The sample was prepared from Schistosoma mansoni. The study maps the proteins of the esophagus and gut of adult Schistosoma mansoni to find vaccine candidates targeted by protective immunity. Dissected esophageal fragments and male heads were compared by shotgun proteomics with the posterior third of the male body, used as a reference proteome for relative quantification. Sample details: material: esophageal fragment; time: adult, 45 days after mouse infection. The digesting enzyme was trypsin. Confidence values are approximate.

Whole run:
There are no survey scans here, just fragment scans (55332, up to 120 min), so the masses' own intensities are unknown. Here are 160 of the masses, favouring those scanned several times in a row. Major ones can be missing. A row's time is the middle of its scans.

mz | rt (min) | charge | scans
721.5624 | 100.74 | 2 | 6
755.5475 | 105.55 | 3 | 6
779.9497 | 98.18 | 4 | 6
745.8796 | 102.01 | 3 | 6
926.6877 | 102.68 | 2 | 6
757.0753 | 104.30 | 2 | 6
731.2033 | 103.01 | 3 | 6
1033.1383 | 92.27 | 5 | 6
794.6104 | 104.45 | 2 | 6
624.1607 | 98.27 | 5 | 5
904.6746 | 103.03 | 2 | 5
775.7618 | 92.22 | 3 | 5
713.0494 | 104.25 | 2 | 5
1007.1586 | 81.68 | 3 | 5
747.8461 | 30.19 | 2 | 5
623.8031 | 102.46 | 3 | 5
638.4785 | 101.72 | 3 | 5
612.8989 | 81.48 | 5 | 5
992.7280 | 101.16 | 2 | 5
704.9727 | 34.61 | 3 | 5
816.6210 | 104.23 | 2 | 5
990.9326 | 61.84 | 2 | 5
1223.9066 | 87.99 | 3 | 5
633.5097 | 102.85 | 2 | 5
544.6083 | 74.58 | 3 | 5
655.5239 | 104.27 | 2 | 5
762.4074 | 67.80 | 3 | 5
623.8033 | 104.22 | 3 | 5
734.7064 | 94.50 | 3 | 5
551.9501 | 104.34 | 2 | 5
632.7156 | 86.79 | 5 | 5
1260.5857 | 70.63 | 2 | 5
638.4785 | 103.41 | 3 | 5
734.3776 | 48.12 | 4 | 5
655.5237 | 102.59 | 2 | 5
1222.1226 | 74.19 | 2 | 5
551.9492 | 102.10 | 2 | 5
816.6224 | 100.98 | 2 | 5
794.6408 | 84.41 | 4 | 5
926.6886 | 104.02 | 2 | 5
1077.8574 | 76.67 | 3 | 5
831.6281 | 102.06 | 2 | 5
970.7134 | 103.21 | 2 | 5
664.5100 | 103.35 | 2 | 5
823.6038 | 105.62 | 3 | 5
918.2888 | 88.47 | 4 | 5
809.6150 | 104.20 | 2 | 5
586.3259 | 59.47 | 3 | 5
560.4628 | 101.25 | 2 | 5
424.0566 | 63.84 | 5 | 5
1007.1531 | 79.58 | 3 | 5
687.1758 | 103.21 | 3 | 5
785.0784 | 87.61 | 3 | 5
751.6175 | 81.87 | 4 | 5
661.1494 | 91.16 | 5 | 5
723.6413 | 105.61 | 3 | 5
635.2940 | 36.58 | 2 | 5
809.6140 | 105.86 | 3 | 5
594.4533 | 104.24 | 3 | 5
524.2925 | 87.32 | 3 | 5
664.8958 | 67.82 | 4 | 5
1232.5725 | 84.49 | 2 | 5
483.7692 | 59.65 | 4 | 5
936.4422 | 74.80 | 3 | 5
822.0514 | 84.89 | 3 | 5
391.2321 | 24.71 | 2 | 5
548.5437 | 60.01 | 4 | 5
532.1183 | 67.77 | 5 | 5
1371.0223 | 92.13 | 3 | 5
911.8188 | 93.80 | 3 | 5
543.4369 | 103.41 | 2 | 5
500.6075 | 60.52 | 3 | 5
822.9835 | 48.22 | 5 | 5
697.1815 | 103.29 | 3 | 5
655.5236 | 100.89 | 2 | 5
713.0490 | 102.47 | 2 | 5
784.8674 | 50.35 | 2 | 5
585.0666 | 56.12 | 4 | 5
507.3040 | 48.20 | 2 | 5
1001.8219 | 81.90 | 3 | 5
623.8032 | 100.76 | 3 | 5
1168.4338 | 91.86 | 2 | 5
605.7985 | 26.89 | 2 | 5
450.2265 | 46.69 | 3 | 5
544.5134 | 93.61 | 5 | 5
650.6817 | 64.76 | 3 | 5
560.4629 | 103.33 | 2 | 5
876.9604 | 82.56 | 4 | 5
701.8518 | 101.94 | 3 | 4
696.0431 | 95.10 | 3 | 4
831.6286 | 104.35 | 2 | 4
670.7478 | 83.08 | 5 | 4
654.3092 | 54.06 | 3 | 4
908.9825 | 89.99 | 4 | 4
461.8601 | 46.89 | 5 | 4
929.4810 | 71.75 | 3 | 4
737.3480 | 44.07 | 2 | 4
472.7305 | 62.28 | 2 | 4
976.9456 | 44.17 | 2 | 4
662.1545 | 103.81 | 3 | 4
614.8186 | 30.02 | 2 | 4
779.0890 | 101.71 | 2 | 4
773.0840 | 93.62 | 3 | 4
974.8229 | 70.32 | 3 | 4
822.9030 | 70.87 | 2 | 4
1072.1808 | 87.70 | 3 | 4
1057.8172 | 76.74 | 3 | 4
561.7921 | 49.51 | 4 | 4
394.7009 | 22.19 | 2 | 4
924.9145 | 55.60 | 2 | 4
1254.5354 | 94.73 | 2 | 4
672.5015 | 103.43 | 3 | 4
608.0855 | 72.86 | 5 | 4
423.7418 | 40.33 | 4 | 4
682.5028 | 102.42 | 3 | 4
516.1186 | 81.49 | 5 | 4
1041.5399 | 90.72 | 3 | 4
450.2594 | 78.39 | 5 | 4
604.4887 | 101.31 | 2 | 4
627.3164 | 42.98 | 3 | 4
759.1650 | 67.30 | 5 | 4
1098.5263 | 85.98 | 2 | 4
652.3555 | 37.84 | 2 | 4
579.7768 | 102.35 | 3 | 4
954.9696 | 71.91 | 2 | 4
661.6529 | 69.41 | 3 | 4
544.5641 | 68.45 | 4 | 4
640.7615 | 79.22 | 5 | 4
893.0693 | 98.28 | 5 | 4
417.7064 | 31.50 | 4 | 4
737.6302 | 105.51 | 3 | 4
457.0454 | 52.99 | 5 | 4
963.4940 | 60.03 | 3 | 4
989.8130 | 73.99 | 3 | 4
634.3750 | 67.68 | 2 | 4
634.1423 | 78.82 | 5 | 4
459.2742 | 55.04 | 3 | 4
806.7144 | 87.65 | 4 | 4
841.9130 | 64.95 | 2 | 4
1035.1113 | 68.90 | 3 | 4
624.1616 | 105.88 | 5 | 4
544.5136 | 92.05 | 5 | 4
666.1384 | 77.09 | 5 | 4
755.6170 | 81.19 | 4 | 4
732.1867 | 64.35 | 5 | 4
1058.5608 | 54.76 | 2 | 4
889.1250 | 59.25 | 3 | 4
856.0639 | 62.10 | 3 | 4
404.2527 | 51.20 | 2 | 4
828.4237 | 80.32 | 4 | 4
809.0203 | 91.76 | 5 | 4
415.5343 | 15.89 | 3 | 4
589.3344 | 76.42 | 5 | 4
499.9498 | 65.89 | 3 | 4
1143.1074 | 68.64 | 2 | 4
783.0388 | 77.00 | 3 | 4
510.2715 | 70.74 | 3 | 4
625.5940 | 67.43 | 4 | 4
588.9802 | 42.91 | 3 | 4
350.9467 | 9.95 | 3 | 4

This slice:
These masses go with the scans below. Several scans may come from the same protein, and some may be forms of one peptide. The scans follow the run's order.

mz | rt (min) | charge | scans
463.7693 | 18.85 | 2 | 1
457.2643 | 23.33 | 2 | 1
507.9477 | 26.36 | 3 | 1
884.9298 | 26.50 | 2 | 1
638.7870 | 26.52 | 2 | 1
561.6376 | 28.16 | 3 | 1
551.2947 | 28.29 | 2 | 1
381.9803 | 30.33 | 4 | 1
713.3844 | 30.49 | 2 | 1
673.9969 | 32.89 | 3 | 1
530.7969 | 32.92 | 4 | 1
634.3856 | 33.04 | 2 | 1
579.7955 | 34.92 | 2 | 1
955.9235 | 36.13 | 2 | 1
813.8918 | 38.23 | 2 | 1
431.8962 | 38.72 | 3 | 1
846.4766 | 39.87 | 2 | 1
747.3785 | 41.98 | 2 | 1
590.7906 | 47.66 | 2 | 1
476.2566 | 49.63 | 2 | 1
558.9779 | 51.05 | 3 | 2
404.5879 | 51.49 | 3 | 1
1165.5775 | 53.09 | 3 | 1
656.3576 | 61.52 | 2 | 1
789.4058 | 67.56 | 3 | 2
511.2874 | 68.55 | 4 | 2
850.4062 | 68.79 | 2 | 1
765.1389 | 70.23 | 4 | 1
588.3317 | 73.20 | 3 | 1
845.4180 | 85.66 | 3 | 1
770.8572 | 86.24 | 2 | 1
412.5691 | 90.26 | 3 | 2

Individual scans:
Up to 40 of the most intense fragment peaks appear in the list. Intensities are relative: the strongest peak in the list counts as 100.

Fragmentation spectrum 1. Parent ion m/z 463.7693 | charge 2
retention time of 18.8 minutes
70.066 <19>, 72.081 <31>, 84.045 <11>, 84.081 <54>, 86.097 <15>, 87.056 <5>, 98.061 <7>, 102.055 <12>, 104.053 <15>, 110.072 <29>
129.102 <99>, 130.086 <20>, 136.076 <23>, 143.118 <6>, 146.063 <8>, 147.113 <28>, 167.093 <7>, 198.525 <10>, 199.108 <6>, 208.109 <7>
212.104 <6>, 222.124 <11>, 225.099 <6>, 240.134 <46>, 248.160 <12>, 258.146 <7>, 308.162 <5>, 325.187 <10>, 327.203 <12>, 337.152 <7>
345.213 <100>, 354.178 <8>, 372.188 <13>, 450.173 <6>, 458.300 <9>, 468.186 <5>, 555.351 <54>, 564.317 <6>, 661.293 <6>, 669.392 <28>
Labelled peaks: y1 (147.11), y2 (248.16), y3 (345.21), y4 (458.30), y5 (555.35), y6 (669.39), b2 (258.15), b3 (372.19), y1-H2O (129.10), y1-NH3 (130.09), y3-H2O (327.20), b2-H2O (240.13), b3-H2O (354.18), b5-H2O (564.32), a1 (102.06), internal PT (199.11), internal NP (212.10), internal NPL (325.19), imm P (70.07), imm E-H2O (84.05), imm K-NH3 (84.08), imm L/I (86.10), imm N (87.06)
Putative peptide: EKNPLPTK, probability 99%
Protein: Thymosin beta (G4VAQ2)

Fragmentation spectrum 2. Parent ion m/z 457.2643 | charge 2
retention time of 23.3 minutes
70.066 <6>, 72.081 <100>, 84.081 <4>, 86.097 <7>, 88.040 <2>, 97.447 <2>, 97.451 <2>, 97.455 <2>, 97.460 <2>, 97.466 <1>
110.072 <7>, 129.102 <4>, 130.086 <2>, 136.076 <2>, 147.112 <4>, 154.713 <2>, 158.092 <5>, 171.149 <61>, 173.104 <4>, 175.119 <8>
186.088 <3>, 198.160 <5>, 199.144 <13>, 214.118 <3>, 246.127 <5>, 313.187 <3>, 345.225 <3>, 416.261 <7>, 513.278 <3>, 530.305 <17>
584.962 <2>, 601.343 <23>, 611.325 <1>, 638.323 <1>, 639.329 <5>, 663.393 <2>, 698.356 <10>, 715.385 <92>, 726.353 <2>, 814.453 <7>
Labelled peaks: y1 (175.12), y3 (345.23), y4 (416.26), y5 (530.31), y6 (601.34), y7 (715.39), y8 (814.45), b2 (199.14), b3 (313.19), y1-NH3 (158.09), y5-NH3 (513.28), y7-NH3 (698.36), a2 (171.15), internal NA (186.09), internal VN (214.12), imm V (72.08), imm L/I (86.10)
Putative peptide: VVNANAGLR, probability 99%
Protein: 60S ribosomal protein L32 (A0A5K4F7C5)

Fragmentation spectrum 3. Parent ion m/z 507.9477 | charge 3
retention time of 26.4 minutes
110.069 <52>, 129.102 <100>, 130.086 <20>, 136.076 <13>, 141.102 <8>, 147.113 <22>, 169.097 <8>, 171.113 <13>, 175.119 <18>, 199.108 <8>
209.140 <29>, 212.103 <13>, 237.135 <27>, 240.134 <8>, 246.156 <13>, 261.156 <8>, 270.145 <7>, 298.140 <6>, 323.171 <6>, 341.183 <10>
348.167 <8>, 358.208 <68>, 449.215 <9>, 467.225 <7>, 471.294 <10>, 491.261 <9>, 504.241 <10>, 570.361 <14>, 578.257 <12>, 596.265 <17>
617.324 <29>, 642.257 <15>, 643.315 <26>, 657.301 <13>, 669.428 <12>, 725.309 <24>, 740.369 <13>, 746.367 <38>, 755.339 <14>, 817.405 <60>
Labelled peaks: y1 (147.11), y2 (261.16), y3 (358.21), y4 (471.29), y5 (570.36), y6 (669.43), b2 (237.14), b4 (467.23), b5 (596.27), b6 (725.31), y1-H2O (129.10), y1-NH3 (130.09), y3-NH3 (341.18), b3-H2O (348.17), b4-H2O (449.22), b5-H2O (578.26), a2 (209.14), internal PN (212.10), imm H (110.07)
Putative peptide: HVETEEKVVLPNK, probability 99%
Protein: Thymosin beta (G4VAQ2)

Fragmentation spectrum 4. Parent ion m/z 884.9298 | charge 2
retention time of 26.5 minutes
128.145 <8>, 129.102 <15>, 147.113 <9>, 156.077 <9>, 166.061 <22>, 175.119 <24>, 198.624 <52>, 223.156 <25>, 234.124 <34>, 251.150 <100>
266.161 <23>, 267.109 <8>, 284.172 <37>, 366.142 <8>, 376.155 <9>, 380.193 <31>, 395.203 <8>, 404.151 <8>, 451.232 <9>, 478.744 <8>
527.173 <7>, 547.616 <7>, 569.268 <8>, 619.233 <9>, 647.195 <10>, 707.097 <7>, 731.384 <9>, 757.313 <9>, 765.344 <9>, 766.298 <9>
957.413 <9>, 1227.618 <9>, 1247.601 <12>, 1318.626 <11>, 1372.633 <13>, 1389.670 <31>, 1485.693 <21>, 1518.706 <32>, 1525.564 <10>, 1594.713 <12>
Labelled peaks: none
Putative peptide: no peptide assigned

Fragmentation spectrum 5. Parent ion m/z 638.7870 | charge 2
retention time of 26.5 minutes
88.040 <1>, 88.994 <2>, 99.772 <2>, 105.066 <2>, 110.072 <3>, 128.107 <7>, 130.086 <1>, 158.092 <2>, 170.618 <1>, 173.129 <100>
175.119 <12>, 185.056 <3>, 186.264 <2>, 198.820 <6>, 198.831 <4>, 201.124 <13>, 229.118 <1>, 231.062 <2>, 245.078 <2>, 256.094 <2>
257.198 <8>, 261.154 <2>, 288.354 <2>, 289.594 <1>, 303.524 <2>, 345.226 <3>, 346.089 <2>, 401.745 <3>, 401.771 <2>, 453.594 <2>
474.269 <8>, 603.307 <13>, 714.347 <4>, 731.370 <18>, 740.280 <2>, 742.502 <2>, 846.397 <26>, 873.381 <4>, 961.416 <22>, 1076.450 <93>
Labelled peaks: y1 (175.12), y3 (345.23), y4 (474.27), y5 (603.31), y6 (731.37), y7 (846.40), y8 (961.42), y9 (1076.45), b2 (201.12), y1-NH3 (158.09), y6-NH3 (714.35), a2 (173.13), internal ID (229.12), internal DD (231.06), internal DDD (346.09), imm D (88.04)
Putative peptide: SIDDDQEEAVR, probability 99%
Protein: Putative dual-specificity phosphatase (G4VR73)

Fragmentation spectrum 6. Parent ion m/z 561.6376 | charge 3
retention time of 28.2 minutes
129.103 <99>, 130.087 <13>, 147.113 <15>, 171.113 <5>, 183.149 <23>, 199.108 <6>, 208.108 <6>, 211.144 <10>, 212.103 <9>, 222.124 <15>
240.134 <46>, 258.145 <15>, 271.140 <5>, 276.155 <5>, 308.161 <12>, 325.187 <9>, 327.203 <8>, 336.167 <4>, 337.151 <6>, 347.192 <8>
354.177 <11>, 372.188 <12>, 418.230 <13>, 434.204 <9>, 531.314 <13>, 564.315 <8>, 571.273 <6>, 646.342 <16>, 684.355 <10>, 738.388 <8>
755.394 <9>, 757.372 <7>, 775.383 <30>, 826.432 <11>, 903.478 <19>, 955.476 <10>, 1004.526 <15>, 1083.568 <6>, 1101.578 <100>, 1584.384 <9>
Against scan 1, the neutral mass is about 756.37 Da heavier. Recurring here: that scan's b2, b3 and y1. Shifted by that mass: that scan's y2 to 1004.53 (y9 here), y3 to 1101.58 (y10 here).
Labelled peaks: y1 (147.11), y2 (276.16), y3 (347.19), y4 (418.23), y5 (531.31), y6 (646.34), y7 (775.38), y8 (903.48), y9 (1004.53), y10 (1101.58), b2 (258.15), b3 (372.19), y1-H2O (129.10), y1-NH3 (130.09), y7-H2O (757.37), y10-H2O (1083.57), b2-H2O (240.13), b3-H2O (354.18), b5-H2O (564.32), internal PT-CO (171.11), internal PL-CO (183.15), internal PT (199.11), internal PL (211.14), internal NP (212.10), internal NPL (325.19), internal PTK (327.20), internal PTKED (571.27), internal PTKEDI (684.36)
Putative peptide: EKNPLPTKEDIAAEK, probability 99%
Protein: Thymosin beta (G4VAQ2)

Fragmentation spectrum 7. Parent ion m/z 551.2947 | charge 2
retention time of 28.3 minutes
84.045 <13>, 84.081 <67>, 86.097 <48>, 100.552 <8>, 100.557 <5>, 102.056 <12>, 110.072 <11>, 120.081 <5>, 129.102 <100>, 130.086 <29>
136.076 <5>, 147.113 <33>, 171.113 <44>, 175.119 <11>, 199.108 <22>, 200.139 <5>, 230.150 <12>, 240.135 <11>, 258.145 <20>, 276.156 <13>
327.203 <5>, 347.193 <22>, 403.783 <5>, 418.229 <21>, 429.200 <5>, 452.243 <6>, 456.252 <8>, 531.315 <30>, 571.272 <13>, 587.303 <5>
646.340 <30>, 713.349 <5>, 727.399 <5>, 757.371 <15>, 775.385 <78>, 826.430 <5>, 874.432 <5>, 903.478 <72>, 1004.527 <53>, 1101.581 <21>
Relative to scan 6, the neutral mass is about 581.32 Da lighter. The peaks in common include scan 6's y2, y3, y4, y5, y6, y7, y8 and y9.
Labelled peaks: y1 (147.11), y2 (276.16), y3 (347.19), y4 (418.23), y5 (531.32), y6 (646.34), y7 (775.39), y8 (903.48), y8 2+ (452.24), y9 (1004.53), b2 (199.11), b3 (327.20), b5 (571.27), b8 (826.43), y1-H2O (129.10), y1-NH3 (130.09), y2-H2O (258.15), y7-H2O (757.37), a2 (171.11), precursor (1101.58), internal TK (230.15), internal EDIA (429.20), imm E-H2O (84.05), imm K-NH3 (84.08), imm L/I (86.10), imm E (102.06)
Putative peptide: PTKEDIAAEK, probability 99%
Protein: Thymosin beta (G4VAQ2)

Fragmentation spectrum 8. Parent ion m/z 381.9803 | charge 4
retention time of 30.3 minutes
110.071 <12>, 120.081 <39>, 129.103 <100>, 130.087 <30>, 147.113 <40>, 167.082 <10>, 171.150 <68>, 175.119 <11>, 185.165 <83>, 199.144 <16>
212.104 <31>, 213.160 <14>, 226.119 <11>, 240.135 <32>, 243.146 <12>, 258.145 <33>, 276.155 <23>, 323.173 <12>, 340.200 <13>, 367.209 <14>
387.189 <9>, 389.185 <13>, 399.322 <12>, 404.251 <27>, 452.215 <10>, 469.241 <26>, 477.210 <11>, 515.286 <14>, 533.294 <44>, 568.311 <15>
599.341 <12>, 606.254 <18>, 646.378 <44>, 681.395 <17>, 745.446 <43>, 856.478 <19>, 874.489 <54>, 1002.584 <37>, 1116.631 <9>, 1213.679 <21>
Labelled peaks: y1 (147.11), y2 (276.16), y3 (404.25), y4 (533.29), y5 (646.38), y6 (745.45), y7 (874.49), y8 (1002.58), y9 (1116.63), y10 (1213.68), b2 (199.14), y1-H2O (129.10), y1-NH3 (130.09), y2-H2O (258.15), y4-H2O (515.29), y7-H2O (856.48), b12-NH3 2+ (681.40), a2 (171.15), internal VL-CO (185.17), internal PN (212.10), internal VL (213.16), internal NK (243.15), internal PNK (340.20), internal EKE (387.19), internal PNKE (469.24), internal PNKEV (568.31)
Putative peptide: VVLPNKEVIEKEK, probability 99%
Protein: Thymosin beta (G4VAQ2)

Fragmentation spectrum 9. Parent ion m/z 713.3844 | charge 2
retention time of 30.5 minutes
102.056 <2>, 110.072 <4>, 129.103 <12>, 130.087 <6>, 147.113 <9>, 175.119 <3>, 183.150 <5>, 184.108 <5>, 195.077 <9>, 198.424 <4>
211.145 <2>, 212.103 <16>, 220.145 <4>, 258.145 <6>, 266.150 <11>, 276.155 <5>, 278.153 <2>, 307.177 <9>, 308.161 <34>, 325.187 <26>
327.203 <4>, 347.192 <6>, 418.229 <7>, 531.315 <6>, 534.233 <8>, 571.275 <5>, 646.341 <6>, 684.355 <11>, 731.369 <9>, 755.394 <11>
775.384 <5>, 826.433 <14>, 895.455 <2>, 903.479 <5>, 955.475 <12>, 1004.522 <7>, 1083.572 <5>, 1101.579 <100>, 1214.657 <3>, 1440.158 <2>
Against scan 6, the neutral mass is about 257.14 Da lighter. Recurring here: that scan's y3, y4, y5, y6, y7, y8, y9 and y10.
Labelled peaks: y1 (147.11), y2 (276.16), y3 (347.19), y4 (418.23), y5 (531.32), y6 (646.34), y7 (775.38), y8 (903.48), y9 (1004.52), y10 (1101.58), y11 (1214.66), b2 (212.10), b3 (325.19), b8 (895.46), y1-H2O (129.10), y1-NH3 (130.09), y2-H2O (258.15), y10-H2O (1083.57), b2-NH3 (195.08), b3-H2O (307.18), b3-NH3 (308.16), a2 (184.11), internal PL-CO (183.15), internal PL (211.15), internal PTK (327.20), internal PTKED (571.28), internal PTKEDI (684.36), imm E (102.06)
Putative peptide: NPLPTKEDIAAEK, probability 99%
Protein: Thymosin beta (G4VAQ2)

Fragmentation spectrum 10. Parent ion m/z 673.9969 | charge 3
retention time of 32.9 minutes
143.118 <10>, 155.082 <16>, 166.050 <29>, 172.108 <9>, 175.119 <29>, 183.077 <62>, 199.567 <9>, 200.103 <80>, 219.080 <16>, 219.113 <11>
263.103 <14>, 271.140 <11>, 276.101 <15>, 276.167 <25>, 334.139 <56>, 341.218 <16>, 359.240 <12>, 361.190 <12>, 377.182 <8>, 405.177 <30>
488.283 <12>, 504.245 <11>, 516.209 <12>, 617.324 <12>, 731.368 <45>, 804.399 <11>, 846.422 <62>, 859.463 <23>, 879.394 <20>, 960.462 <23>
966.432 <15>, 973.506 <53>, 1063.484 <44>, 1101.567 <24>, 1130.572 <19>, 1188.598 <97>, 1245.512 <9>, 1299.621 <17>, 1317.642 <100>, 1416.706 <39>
Labelled peaks: y1 (175.12), y3 (359.24), y4 (488.28), y5 (617.32), y6 (731.37), y7 (859.46), y8 (973.51), y9 (1101.57), y10 (1188.60), y11 (1317.64), y12 (1416.71), b2 (200.10), b3 (271.14), y11-H2O (1299.62), b2-NH3 (183.08), b5-NH3 (516.21), a2 (172.11), internal FA (219.11), internal DF (263.10), internal ADF (334.14), internal ADFA (405.18)
Putative peptide: AQADFAVESQNKNEEAIR, probability 99%
Protein: Synapse-associated protein, putative (G4M0F8)
Apparently also in the isolation window: AM(+15.99)GLNPTESDIGK (2+), giving b2 (219.08), b3 (276.10), y8 (846.42), y9 (960.46), y11 (1130.57)

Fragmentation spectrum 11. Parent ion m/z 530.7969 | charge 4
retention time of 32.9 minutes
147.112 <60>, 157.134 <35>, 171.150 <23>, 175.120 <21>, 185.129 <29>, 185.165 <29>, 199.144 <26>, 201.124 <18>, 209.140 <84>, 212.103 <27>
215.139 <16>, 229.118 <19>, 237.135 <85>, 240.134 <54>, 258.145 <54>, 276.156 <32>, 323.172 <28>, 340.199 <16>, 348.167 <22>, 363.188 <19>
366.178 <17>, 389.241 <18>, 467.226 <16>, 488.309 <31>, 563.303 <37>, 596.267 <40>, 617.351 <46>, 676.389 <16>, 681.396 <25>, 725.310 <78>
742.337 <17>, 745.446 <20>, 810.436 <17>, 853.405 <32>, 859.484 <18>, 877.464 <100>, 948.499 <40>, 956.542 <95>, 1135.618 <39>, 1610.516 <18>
Relative to scan 3, this peptide measures about 598.34 Da heavier. Recurring here: scan 3's b2, b4, b5, b6 and y1. Shifted by that mass: that scan's y2 to 859.48 (y7 here), y3 to 956.54 (y8 here).
Labelled peaks: y1 (147.11), y2 (276.16), y3 (389.24), y4 (488.31), y5 (617.35), y6 (745.45), y7 (859.48), y8 (956.54), b2 (237.14), b3 (366.18), b4 (467.23), b5 (596.27), b6 (725.31), b7 (853.41), y2-H2O (258.15), b3-H2O (348.17), a2 (209.14), internal VV-CO (171.15), internal VV (199.14), internal VE-CO (201.12), internal PN (212.10), internal VE (229.12), internal PNK (340.20), internal PNKEVI (681.40)
Putative peptide: HVETEEKVVLPNKEVIEK, probability 99%
Protein: Thymosin beta (G4VAQ2)

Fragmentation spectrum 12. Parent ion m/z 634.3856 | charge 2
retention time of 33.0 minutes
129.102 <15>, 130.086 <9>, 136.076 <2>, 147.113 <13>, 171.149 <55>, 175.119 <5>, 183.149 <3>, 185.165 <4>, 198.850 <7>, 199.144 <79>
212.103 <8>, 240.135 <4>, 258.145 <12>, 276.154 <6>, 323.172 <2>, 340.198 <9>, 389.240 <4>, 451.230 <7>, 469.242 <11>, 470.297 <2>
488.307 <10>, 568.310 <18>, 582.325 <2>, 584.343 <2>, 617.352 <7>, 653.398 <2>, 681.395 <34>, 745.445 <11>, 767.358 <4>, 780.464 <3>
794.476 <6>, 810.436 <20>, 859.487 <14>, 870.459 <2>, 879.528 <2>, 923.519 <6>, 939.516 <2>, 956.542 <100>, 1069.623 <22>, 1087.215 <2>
Compared with scan 8, this peptide measures about 257.14 Da lighter. Shared peaks include that scan's b2, y1 and y2. Shifted by that mass: scan 8's y5 to 389.24 (y3 here), y6 to 488.31 (y4 here), y7 to 617.35 (y5 here), y8 to 745.45 (y6 here), y9 to 859.49 (y7 here).
Labelled peaks: y1 (147.11), y2 (276.15), y3 (389.24), y4 (488.31), y5 (617.35), y6 (745.45), y7 (859.49), y8 (956.54), y9 (1069.62), b2 (199.14), b7 (780.46), b8 (879.53), y1-H2O (129.10), y1-NH3 (130.09), y2-H2O (258.15), y4-H2O (470.30), y8-NH3 (939.52), a2 (171.15), internal PN (212.10), internal PNK (340.20), internal PNKE (469.24), internal PNKEV (568.31), internal PNKEVI (681.40)
Putative peptide: VVLPNKEVIEK, probability 99%
Protein: Thymosin beta (G4VAQ2)

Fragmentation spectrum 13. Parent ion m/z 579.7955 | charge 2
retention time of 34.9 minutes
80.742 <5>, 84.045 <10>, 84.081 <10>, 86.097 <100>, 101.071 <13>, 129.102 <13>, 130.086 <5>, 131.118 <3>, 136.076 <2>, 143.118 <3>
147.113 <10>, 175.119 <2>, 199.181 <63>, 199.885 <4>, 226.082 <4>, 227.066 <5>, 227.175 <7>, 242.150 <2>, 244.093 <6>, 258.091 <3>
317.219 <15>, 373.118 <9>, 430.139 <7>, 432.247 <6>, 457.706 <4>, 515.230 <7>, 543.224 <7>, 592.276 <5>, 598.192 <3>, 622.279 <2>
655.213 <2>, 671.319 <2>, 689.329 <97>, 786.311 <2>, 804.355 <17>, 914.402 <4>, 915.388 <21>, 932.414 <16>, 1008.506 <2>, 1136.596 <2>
Labelled peaks: y1 (147.11), y3 (317.22), y4 (432.25), y5 (592.28), y6 (689.33), y7 (804.36), y8 (932.41), b2 (227.18), y1-H2O (129.10), y1-NH3 (130.09), y6-H2O (671.32), y8-H2O (914.40), y8-NH3 (915.39), y8-H2O 2+ (457.71), a2 (199.18), internal IQ (242.15), internal QD (244.09), internal PC(+57.02) (258.09), internal DPC(+57.02) (373.12), internal PC(+57.02)DG (430.14), internal PC(+57.02)DGI (543.22), imm Q-NH3 (84.05), imm K-NH3 (84.08), imm L/I (86.10), imm Q (101.07)
Putative peptide: LIQDPC(+57.02)DGIK, probability 99%
Protein: E2 ubiquitin-conjugating enzyme (Q2MK73)

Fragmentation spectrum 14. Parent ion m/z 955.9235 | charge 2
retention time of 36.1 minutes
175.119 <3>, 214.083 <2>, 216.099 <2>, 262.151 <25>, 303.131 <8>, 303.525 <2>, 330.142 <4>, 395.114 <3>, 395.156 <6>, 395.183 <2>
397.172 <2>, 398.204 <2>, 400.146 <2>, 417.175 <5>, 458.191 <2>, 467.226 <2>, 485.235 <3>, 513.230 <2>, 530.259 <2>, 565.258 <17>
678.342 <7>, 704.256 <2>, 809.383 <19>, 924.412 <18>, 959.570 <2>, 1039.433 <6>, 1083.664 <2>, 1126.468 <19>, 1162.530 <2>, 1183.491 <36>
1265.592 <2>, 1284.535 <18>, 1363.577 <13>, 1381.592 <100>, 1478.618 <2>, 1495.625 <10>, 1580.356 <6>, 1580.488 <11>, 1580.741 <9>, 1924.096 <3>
Labelled peaks: y1 (175.12), y2 (262.15), y5 (565.26), y6 (678.34), y7 (809.38), y8 (924.41), y9 (1039.43), y10 (1126.47), y11 (1183.49), y12 (1284.54), y13 (1381.59), y14 (1495.63), b6 (530.26), y13-H2O (1363.58), y14-NH3 (1478.62), b5-H2O (398.20), b6-NH3 (513.23), internal SGA (216.10), internal SSGA (303.13), internal SGAN (330.14), internal PTGSD (458.19)
Putative peptide: ISSGANPTGSDDMISTDSR, probability 99%
Protein: Family C78 non-peptidase homologue (C78 family) (A0A3Q0KJ41)

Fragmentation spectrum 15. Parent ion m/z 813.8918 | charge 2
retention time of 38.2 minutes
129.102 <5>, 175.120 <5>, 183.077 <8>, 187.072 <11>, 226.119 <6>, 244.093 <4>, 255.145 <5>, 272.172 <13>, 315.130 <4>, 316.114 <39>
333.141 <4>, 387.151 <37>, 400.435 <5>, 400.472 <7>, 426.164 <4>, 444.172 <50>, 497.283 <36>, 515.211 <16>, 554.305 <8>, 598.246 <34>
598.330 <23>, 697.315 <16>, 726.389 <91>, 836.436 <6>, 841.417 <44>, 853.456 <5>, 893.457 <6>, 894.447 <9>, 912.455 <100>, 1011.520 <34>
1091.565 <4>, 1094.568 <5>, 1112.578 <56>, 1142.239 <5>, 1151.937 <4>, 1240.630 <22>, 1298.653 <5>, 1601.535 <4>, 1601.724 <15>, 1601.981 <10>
Labelled peaks: none
Putative peptide: not identified

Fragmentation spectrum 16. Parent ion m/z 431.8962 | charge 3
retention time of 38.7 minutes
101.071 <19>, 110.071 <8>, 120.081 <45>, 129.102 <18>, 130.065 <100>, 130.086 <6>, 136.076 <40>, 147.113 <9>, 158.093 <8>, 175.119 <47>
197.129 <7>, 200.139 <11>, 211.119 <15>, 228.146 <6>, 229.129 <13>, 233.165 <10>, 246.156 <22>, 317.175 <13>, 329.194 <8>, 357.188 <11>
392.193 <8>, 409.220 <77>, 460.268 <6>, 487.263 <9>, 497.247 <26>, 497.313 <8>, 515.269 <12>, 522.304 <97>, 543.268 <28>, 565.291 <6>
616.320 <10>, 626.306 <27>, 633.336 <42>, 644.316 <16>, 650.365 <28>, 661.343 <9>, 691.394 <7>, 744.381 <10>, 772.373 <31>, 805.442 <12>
Labelled peaks: y1 (175.12), y2 (246.16), y3 (409.22), y4 (522.30), y5 (650.37), b2 (228.15), b3 (357.19), b4 (543.27), b5 (644.32), b6 (772.37), y1-NH3 (158.09), y2-NH3 (229.13), y3-NH3 (392.19), y5-NH3 (633.34), y5-NH3 2+ (317.18), b2-NH3 (211.12), b5-H2O (626.31), a3 (329.19), a5 (616.32), a6 (744.38), imm Q (101.07), imm Y (136.08)
Putative peptide: AREWTQLYAR, probability 99%
Protein: E2 ubiquitin-conjugating enzyme (Q2MK73)

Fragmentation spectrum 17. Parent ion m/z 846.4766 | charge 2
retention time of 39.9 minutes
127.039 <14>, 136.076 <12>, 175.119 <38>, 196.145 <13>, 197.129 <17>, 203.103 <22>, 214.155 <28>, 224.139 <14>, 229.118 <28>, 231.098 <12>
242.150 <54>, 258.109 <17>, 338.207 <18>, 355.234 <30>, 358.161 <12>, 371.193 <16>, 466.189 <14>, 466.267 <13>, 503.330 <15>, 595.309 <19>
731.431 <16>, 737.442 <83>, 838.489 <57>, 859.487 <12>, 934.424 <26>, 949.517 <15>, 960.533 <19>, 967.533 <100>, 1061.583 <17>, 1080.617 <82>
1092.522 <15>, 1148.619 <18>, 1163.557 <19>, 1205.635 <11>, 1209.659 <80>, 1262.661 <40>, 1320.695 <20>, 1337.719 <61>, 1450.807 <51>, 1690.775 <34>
Labelled peaks: y1 (175.12), y4 (503.33), y6 (737.44), y7 (838.49), y8 (967.53), y9 (1080.62), y10 (1209.66), y11 (1337.72), y12 (1450.81), b2 (242.15), b3 (355.23), b10 2+ (595.31), y8-H2O (949.52), y11-NH3 (1320.70), b2-H2O (224.14), b3-NH3 (338.21), b4-NH3 (466.27), a2 (214.16), internal ET-CO (203.10), internal ET (231.10), internal QE (258.11), internal LQE (371.19)
Putative peptide: QLLQEIETPHSLKR, probability 99%
Protein: Thymosin beta (G4VAQ2)
Apparently also in the isolation window: LDEAGGSTTQTQELLK (2+), giving b2 (229.12), b3 (358.16), y6 (731.43), y7 (859.49), y8 (960.53), y9 (1061.58), y10 (1148.62), y11 (1205.64), y12 (1262.66)

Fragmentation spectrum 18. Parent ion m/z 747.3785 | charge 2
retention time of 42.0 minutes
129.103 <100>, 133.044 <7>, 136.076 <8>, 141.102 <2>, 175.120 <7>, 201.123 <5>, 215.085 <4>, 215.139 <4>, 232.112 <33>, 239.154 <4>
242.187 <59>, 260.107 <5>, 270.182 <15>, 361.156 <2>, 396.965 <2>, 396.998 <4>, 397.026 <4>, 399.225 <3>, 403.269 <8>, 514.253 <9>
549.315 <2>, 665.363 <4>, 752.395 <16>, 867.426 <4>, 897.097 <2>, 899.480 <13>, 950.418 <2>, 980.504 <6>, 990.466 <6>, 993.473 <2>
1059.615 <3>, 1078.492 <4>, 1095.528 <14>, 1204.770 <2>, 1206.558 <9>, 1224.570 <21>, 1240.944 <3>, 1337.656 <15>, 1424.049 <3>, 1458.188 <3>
Labelled peaks: y3 (403.27), y5 (665.36), y6 (752.40), y7 (867.43), y8 (980.50), y9 (1095.53), y10 (1224.57), y11 (1337.66), b2 (270.18), b3 (399.23), b4 (514.25), y9-NH3 (1078.49), y10-H2O (1206.56), a1 (129.10), a2 (242.19)
Putative peptide: (+57.02)-VLEDIDSFDKQK, probability 75%
Protein: Thymosin beta (G4VAQ2), if the peptide is right

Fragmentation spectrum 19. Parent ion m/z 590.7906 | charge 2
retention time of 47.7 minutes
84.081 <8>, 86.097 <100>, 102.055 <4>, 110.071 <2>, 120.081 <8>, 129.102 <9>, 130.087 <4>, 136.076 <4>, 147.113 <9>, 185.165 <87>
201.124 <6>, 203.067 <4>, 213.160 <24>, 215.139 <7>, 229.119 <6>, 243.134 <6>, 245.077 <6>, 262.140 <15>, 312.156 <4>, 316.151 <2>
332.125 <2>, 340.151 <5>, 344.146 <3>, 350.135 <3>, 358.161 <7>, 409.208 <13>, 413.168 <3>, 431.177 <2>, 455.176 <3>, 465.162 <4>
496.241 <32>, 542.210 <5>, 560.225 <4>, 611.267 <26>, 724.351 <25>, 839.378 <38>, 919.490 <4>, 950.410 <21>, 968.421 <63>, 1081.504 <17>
Labelled peaks: y1 (147.11), y2 (262.14), y3 (409.21), y4 (496.24), y5 (611.27), y6 (724.35), y7 (839.38), y8 (968.42), y9 (1081.50), b2 (213.16), y1-H2O (129.10), y1-NH3 (130.09), y8-H2O (950.41), a2 (185.17), internal DI-CO (201.12), internal DS (203.07), internal LE-CO (215.14), internal DI (229.12), internal LE (243.13), internal ED (245.08), internal IDS (316.15), internal DSF-H2O (332.13), internal LED-H2O (340.15), internal DID (344.15), internal DSF (350.14), internal LED (358.16), internal DIDS (431.18), internal DSFD (465.16), imm K-NH3 (84.08), imm L/I (86.10), imm E (102.06), imm F (120.08)
Putative peptide: VLEDIDSFDK, probability 99%
Protein: Thymosin beta (G4VAQ2)

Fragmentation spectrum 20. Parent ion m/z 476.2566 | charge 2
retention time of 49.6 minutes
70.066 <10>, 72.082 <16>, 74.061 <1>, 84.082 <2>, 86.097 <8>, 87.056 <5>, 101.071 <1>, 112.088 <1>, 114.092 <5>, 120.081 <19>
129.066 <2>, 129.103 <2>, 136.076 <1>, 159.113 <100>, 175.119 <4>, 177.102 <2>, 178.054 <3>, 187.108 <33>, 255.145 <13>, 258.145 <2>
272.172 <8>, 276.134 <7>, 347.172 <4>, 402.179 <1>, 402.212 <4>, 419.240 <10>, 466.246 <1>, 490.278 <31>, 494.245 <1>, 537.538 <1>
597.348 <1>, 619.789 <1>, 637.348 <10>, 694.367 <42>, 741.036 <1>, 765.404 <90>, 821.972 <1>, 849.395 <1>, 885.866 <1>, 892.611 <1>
Labelled peaks: y1 (175.12), y2 (272.17), y3 (419.24), y4 (490.28), y5 (637.35), y6 (694.37), y7 (765.40), b2 (187.11), b3 (258.15), y2-NH3 (255.15), y3-NH3 (402.21), a2 (159.11), internal AG-CO (101.07), internal AG (129.07), internal AGF (276.13), internal AGFA (347.17), imm P (70.07), imm V (72.08), imm R-NH3 (112.09), imm F (120.08)
Putative peptide: SVAGFAFPR, probability 99%
Protein: Putative dual-specificity phosphatase (G4VR73)

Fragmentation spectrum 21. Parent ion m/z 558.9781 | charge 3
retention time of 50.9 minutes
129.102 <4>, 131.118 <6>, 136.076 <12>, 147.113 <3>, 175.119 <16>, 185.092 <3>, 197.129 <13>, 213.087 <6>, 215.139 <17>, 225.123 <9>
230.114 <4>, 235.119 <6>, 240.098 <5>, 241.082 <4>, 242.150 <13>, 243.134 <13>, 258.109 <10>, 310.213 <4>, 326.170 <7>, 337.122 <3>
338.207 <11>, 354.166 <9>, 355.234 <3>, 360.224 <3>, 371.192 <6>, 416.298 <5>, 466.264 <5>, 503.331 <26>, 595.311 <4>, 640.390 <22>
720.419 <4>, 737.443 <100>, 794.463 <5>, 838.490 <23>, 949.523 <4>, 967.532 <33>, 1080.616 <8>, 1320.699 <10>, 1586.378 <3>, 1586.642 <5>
Compared with scan 17, the neutral mass is about 17.03 Da lighter. Recurring here: that scan's y1, y4, y6, y7, y8 and y9. Moved by the same mass: scan 17's b2 to 225.12, b3 to 338.21.
Labelled peaks: y1 (175.12), y3 (416.30), y4 (503.33), y5 (640.39), y6 (737.44), y7 (838.49), y8 (967.53), y9 (1080.62), b2 (225.12), b3 (338.21), b4 (466.26), b5 (595.31), y6-NH3 (720.42), y6-H2O 2+ (360.22), y8-H2O (949.52), y11-NH3 (1320.70), a2 (197.13), a3 (310.21), internal EI-CO (215.14), internal QE-CO (230.11), internal PH (235.12), internal QE-H2O (240.10), internal LQ (242.15), internal EI (243.13), internal QE (258.11), internal LLQ (355.23), internal LQE (371.19)
Putative peptide: (-17.03)-QLLQEIETPHSLKR, probability 99%
Protein: Thymosin beta (G4VAQ2)

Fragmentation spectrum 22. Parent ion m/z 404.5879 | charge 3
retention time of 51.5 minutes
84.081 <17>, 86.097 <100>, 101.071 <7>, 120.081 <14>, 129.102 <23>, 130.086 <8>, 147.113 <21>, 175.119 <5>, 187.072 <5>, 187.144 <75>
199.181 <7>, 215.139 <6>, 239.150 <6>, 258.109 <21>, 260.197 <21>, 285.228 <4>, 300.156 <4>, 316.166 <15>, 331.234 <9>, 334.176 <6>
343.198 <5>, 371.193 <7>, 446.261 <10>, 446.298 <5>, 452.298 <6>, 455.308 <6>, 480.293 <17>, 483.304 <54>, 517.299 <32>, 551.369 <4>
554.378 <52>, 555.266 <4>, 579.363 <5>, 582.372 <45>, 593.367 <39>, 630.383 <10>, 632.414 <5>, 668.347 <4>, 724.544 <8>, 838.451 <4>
Labelled peaks: y1 (147.11), y2 (260.20), y3 (331.23), y4 (446.26), y5 (517.30), y6 (630.38), b4 (483.30), b5 (582.37), y1-H2O (129.10), y1-NH3 (130.09), b2-NH3 (239.15), b2-NH3 2+ (120.08), a4 (455.31), a5 (554.38), internal AD (187.07), internal ADA (258.11), internal LAD (300.16), internal LADA (371.19), imm K-NH3 (84.08), imm L/I (86.10)
Putative peptide: VRLNVLADALK, probability 99%
Protein: Putative 30s ribosomal protein S8 (G4VGR1)

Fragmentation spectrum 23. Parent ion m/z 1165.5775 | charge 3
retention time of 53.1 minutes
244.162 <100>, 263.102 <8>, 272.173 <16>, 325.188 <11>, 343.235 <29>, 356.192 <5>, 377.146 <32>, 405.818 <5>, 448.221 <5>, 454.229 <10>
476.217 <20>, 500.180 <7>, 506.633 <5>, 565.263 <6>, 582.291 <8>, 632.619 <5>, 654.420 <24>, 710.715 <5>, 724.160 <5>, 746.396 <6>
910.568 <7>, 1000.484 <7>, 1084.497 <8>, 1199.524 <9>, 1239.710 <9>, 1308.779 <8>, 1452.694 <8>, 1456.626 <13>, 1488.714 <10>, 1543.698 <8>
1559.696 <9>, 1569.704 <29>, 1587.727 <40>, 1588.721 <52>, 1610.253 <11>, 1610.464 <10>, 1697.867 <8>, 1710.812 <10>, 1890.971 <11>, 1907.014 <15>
Labelled peaks: y2 (244.16), y3 (343.24), y8 (910.57), y11 (1239.71), y15 (1697.87), b12 (1084.50), b13 (1199.52), b17 (1587.73), y17-NH3 (1890.97), b16-H2O (1456.63), b17-H2O (1569.70), internal PLN (325.19), internal NQL (356.19), internal PLNE (454.23), b17 isotope (1588.72)
Putative peptide: SSNSGTGVSHGLDSSTIPLNEQSSQNVNQLIVPK, probability 60%
Protein: 3bp-1 related rhogap (A0A3Q0KN60), if the peptide is right

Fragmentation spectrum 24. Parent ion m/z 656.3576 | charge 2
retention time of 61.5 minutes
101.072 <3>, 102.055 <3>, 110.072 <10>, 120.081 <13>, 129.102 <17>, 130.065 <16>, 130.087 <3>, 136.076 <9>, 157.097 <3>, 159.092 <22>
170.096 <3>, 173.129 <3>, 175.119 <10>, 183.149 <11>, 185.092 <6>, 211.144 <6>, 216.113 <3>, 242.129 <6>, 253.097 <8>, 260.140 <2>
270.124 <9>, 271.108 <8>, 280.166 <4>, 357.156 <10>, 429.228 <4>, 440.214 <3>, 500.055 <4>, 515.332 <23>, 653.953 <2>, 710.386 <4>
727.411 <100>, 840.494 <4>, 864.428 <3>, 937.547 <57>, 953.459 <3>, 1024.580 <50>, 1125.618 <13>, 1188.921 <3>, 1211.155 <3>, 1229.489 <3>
Labelled peaks: y1 (175.12), y4 (515.33), y6 (727.41), y7 (840.49), y8 (937.55), y9 (1024.58), y10 (1125.62), y6-NH3 (710.39), b2-H2O (270.12), b3-H2O (357.16), a2 (260.14), internal SP-CO (157.10), internal PI-CO (183.15), internal SP (185.09), internal PI (211.14), internal IPDN (440.21), imm W (159.09)
Putative peptide: WTSPIPDNLLR, probability 99%
Protein: Synapse-associated protein, putative (G4M0F8)

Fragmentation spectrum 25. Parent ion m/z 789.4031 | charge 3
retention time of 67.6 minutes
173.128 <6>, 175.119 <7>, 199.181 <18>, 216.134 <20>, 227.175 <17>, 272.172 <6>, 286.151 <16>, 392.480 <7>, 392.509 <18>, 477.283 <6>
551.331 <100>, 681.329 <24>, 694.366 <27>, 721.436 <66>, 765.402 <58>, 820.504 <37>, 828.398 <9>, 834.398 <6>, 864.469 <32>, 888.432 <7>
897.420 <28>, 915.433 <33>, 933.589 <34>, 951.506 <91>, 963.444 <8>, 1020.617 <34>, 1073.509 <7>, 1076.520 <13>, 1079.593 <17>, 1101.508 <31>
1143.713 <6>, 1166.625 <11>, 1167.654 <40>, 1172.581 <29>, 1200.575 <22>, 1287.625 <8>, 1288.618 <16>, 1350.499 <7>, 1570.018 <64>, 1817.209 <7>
Against scan 20, this peptide measures about 1414.69 Da heavier. Shared peaks include that scan's y1, y2, y6 and y7.
Labelled peaks: y1 (175.12), y2 (272.17), y6 (694.37), y7 (765.40), y8 (864.47), y9 (951.51), y10 (1079.59), y11 (1166.63), b2 (286.15), b6 (681.33), b7 (828.40), b8 (915.43), b9 (1101.51), b10 (1200.58), b8-H2O (897.42), a9 (1073.51), a10 (1172.58), internal SK (216.13)
Putative peptide: (+42.01)-SRPPSNFSWVSKSVAGFAFPR, probability 90%
Protein: Putative dual-specificity phosphatase (G4VR73)

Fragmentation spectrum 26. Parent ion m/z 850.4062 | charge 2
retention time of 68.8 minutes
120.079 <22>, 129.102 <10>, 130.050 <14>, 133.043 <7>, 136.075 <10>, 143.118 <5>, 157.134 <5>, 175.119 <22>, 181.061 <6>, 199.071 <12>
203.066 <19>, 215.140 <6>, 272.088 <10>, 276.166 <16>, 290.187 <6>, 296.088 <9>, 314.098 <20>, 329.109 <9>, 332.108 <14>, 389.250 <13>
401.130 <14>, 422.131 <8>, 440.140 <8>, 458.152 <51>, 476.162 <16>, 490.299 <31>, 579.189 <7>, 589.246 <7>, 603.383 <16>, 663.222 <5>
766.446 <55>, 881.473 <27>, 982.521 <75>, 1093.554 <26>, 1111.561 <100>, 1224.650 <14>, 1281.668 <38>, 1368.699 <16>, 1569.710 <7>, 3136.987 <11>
Labelled peaks: y1 (175.12), y2 (276.17), y3 (389.25), y4 (490.30), y5 (603.38), y6 (766.45), y7 (881.47), y8 (982.52), y9 (1111.56), y10 (1224.65), y11 (1281.67), y12 (1368.70), b1 (130.05), b3 (332.11), b5 (476.16), b6 (589.25), y9-H2O (1093.55), b2-H2O (199.07), b3-H2O (314.10), b4-H2O (401.13), b5-H2O (458.15), internal SD (203.07), internal LT (215.14), imm Y (136.08)
Putative peptide: (+42.01)-SSDSGLETDYLTLTR, probability 99%
Protein: Fructose-1,6-bisphosphatase isozyme 2 (G4VML1)

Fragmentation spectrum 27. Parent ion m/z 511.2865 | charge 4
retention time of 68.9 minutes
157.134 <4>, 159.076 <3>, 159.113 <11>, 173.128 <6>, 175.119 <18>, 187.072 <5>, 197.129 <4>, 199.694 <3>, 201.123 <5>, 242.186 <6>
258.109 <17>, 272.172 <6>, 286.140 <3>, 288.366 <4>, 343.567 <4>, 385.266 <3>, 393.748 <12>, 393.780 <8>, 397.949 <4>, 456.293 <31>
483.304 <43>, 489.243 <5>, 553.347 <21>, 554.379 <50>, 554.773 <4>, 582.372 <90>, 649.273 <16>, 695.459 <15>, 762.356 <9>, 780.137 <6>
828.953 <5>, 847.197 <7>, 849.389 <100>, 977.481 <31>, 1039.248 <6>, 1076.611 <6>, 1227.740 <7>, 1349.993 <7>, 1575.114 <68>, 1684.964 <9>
Against scan 22, the neutral mass is about 830.38 Da heavier. Shared peaks include that scan's b4 and b5. Moved by the same mass: scan 22's y1 to 977.48 (y8 here).
Labelled peaks: y1 (175.12), y4 (489.24), y5 (649.27), y6 (762.36), y7 (849.39), y8 (977.48), b4 (483.30), b5 (582.37), b6 (695.46), a5 (554.38), internal AD-CO (159.08), internal SI-CO (173.13), internal AD (187.07), internal SI (201.12), internal LK (242.19), internal ADA (258.11)
Putative peptide: VRLNVLADALKSIC(+57.02)NAER, probability 99%
Protein: Putative 30s ribosomal protein S8 (G4VGR1)

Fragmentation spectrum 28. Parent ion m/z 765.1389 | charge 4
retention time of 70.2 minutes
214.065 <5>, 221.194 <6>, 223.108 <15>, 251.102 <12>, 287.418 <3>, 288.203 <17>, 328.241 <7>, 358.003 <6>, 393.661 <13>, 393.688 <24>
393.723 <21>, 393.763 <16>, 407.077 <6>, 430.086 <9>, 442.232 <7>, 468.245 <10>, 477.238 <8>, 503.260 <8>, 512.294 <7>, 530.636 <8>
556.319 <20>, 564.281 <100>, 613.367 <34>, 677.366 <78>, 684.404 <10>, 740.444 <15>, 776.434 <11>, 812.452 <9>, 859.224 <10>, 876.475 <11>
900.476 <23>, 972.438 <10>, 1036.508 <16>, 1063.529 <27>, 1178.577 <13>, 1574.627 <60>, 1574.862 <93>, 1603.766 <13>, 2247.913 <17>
Labelled peaks: y2 (288.20), y4 (564.28), y5 (677.37), y7 (876.48), b6 (556.32), b8 (740.44), b9 (900.48), b10 (1063.53), y5-CH4SO (613.37), y6-CH4SO (684.40), b9-NH3 2+ (442.23)
Putative peptide: GRAGTILAC(+57.02)YLAYKNNLDADQAIM(+15.99)ELR picked at isotope +1, probability 80%
Protein: Putative dual-specificity phosphatase (G4VR73), if the peptide is right

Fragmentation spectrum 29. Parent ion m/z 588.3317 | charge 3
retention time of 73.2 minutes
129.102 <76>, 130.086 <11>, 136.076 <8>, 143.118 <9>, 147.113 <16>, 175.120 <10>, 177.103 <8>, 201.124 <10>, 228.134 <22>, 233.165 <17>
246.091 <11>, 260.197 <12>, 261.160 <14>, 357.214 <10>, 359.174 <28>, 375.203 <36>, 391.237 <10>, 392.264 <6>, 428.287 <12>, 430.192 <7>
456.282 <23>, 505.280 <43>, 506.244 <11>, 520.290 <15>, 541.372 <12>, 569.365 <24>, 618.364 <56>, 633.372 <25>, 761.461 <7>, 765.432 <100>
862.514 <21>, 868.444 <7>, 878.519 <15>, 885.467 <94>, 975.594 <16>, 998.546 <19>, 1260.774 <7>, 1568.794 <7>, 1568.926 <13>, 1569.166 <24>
Labelled peaks: y1 (147.11), y2 (260.20), y3 (391.24), y4 (505.28), y5 (618.36), y6 (765.43), y7 (878.52), b3 (357.21), b4 (456.28), b5 (569.37), b8 (885.47), b9 (998.55), y1-H2O (129.10), y1-NH3 (130.09), b8-NH3 (868.44), a4 (428.29), a5 (541.37), internal LS (201.12), internal IN (228.13), internal LF-CO (233.17), internal NM (246.09), internal LF (261.16), internal INM (359.17), internal FIN (375.20), internal LSND (430.19), internal FINM (506.24)
Putative peptide: KLDVLSNDLFINMLK, probability 99%
Protein: Fructose-1,6-bisphosphatase isozyme 2 (G4VML1)
Apparently also in the isolation window: AGFGLANEGFKTAIITKLFPTR (4+), giving y1 (175.12), y4 (520.29), y5 (633.37), y6 (761.46), y7 (862.51), y8 (975.59), y11 (1260.77)

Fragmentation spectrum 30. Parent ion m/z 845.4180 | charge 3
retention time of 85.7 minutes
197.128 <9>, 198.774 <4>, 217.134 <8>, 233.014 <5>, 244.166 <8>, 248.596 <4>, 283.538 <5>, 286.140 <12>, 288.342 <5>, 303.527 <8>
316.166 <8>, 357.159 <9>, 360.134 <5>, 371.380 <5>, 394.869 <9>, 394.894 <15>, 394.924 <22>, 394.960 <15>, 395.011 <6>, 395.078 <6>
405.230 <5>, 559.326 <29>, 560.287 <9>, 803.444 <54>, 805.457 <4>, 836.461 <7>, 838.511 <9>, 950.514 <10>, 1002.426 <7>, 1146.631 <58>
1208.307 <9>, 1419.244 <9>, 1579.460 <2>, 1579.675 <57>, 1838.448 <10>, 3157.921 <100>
Labelled peaks: y2 (244.17), y5 (559.33), y7 (803.44), y8 (950.51), y10 (1146.63), b10 (1002.43), internal FPA (316.17), internal C(+57.02)PV (357.16), internal PFPAF (560.29)
Putative peptide: AMEEAGNLDAIIC(+57.02)PVFPFPAFPK, probability 90%
Protein: Putative fatty-acid amide hydrolase (A0A3Q0KS85)

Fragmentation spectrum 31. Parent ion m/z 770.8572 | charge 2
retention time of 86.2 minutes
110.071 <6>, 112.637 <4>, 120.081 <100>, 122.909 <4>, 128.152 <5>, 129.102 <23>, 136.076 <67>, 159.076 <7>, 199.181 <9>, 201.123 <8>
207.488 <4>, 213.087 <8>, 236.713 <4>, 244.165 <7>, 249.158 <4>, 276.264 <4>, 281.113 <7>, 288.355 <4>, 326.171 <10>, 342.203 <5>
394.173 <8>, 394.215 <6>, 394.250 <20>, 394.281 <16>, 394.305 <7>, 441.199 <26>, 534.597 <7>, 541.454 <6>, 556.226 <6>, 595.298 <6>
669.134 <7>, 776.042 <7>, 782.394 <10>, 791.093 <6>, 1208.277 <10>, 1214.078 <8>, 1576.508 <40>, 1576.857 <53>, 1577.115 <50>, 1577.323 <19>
Labelled peaks: y2 (281.11), b3 (342.20), b7 (782.39), a2 (199.18), internal LDP (326.17), internal LDPD (441.20), imm F (120.08), imm Y (136.08)
Putative peptide: LLDPDIDLSDYFD, probability 90%
Protein: Amine oxidase (A0A3Q0KSH7)

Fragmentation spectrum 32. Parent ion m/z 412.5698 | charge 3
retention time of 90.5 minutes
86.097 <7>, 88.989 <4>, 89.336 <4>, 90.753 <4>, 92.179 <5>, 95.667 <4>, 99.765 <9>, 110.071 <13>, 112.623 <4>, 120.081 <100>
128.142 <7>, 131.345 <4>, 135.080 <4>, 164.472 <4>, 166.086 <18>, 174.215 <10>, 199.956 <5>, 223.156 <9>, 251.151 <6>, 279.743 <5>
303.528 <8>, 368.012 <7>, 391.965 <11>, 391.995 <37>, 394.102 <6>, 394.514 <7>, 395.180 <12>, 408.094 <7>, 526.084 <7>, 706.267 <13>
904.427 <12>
Labelled peaks: y1 (166.09), b2 (251.15), a2 (223.16), imm L/I (86.10), imm H (110.07), imm F (120.08)
Putative peptide: HLGGKLLGFFF, probability 40%
Protein: Putative 30s ribosomal protein S8 (G4VGR1), if the peptide is right

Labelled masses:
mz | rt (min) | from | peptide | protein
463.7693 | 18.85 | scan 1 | EKNPLPTK | Thymosin beta (G4VAQ2)
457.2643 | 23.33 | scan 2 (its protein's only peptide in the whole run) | VVNANAGLR | 60S ribosomal protein L32 (A0A5K4F7C5) (rests on one peptide)
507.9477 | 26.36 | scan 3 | HVETEEKVVLPNK | Thymosin beta (G4VAQ2)
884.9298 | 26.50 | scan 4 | unassigned | -
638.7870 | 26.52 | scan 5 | SIDDDQEEAVR | Putative dual-specificity phosphatase (G4VR73)
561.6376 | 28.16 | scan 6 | EKNPLPTKEDIAAEK | Thymosin beta (G4VAQ2)
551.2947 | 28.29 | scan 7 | PTKEDIAAEK | Thymosin beta (G4VAQ2)
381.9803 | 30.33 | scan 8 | VVLPNKEVIEKEK | Thymosin beta (G4VAQ2)
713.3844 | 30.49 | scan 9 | NPLPTKEDIAAEK | Thymosin beta (G4VAQ2)
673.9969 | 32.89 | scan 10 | AQADFAVESQNKNEEAIR | Synapse-associated protein, putative (G4M0F8)
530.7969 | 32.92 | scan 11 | HVETEEKVVLPNKEVIEK | Thymosin beta (G4VAQ2)
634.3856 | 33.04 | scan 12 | VVLPNKEVIEK | Thymosin beta (G4VAQ2)
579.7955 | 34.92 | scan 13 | LIQDPC(+57.02)DGIK | E2 ubiquitin-conjugating enzyme (Q2MK73)
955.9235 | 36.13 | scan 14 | ISSGANPTGSDDMISTDSR | Family C78 non-peptidase homologue (C78 family) (A0A3Q0KJ41)
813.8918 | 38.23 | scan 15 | unassigned | -
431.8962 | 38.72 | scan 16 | AREWTQLYAR | E2 ubiquitin-conjugating enzyme (Q2MK73)
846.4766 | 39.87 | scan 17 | QLLQEIETPHSLKR | Thymosin beta (G4VAQ2)
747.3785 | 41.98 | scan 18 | (+57.02)-VLEDIDSFDKQK (uncertain) | Thymosin beta (G4VAQ2), if the peptide is right
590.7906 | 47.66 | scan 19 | VLEDIDSFDK | Thymosin beta (G4VAQ2)
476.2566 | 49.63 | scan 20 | SVAGFAFPR | Putative dual-specificity phosphatase (G4VR73)
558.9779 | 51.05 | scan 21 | (-17.03)-QLLQEIETPHSLKR | Thymosin beta (G4VAQ2)
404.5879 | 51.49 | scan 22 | VRLNVLADALK | Putative 30s ribosomal protein S8 (G4VGR1)
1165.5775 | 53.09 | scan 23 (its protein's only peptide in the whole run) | SSNSGTGVSHGLDSSTIPLNEQSSQNVNQLIVPK (uncertain) | 3bp-1 related rhogap (A0A3Q0KN60), if the peptide is right (rests on one peptide)
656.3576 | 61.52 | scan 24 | WTSPIPDNLLR | Synapse-associated protein, putative (G4M0F8)
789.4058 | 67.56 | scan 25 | (+42.01)-SRPPSNFSWVSKSVAGFAFPR | Putative dual-specificity phosphatase (G4VR73)
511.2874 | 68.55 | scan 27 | VRLNVLADALKSIC(+57.02)NAER | Putative 30s ribosomal protein S8 (G4VGR1)
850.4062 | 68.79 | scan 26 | (+42.01)-SSDSGLETDYLTLTR | Fructose-1,6-bisphosphatase isozyme 2 (G4VML1)
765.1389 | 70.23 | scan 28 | GRAGTILAC(+57.02)YLAYKNNLDADQAIM(+15.99)ELR picked at isotope +1 (uncertain) | Putative dual-specificity phosphatase (G4VR73), if the peptide is right
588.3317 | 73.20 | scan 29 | KLDVLSNDLFINMLK | Fructose-1,6-bisphosphatase isozyme 2 (G4VML1)
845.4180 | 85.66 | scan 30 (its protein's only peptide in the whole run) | AMEEAGNLDAIIC(+57.02)PVFPFPAFPK | Putative fatty-acid amide hydrolase (A0A3Q0KS85) (rests on one peptide)
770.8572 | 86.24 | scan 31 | LLDPDIDLSDYFD | Amine oxidase (A0A3Q0KSH7)
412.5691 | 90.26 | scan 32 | HLGGKLLGFFF (only a guess) | Putative 30s ribosomal protein S8 (G4VGR1), if the peptide is right

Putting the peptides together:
- Scans 1, 3, 6, 7, 8, 9, 11, 12, 17, 19 and 21: 10 peptides of Thymosin beta (G4VAQ2). These scans cover residues 7-16, 21-40, 44-57 and 62-76 of its 79 residues. Scan 18 may belong here too.
- Scans 5, 20 and 25: 3 peptides of Putative dual-specificity phosphatase (G4VR73). These scans cover residues 2-22 and 132-142 of its 150 residues. Scan 28 may belong here too.
- Scans 10 and 24: 2 peptides of Synapse-associated protein, putative (G4M0F8). These scans cover residues 79-96 and 150-160 of its 396 residues.
- Scans 13 and 16: 2 peptides of E2 ubiquitin-conjugating enzyme (Q2MK73). These scans cover residues 15-24 and 140-149 of its 151 residues.
- Scans 22 and 27: 2 peptides of Putative 30s ribosomal protein S8 (G4VGR1). These scans cover residues 2-19 of its 130 residues. Scan 32 may belong here too.
- Scans 26 and 29: 2 peptides of Fructose-1,6-bisphosphatase isozyme 2 (G4VML1). These scans cover residues 2-16 and 74-88 of its 342 residues.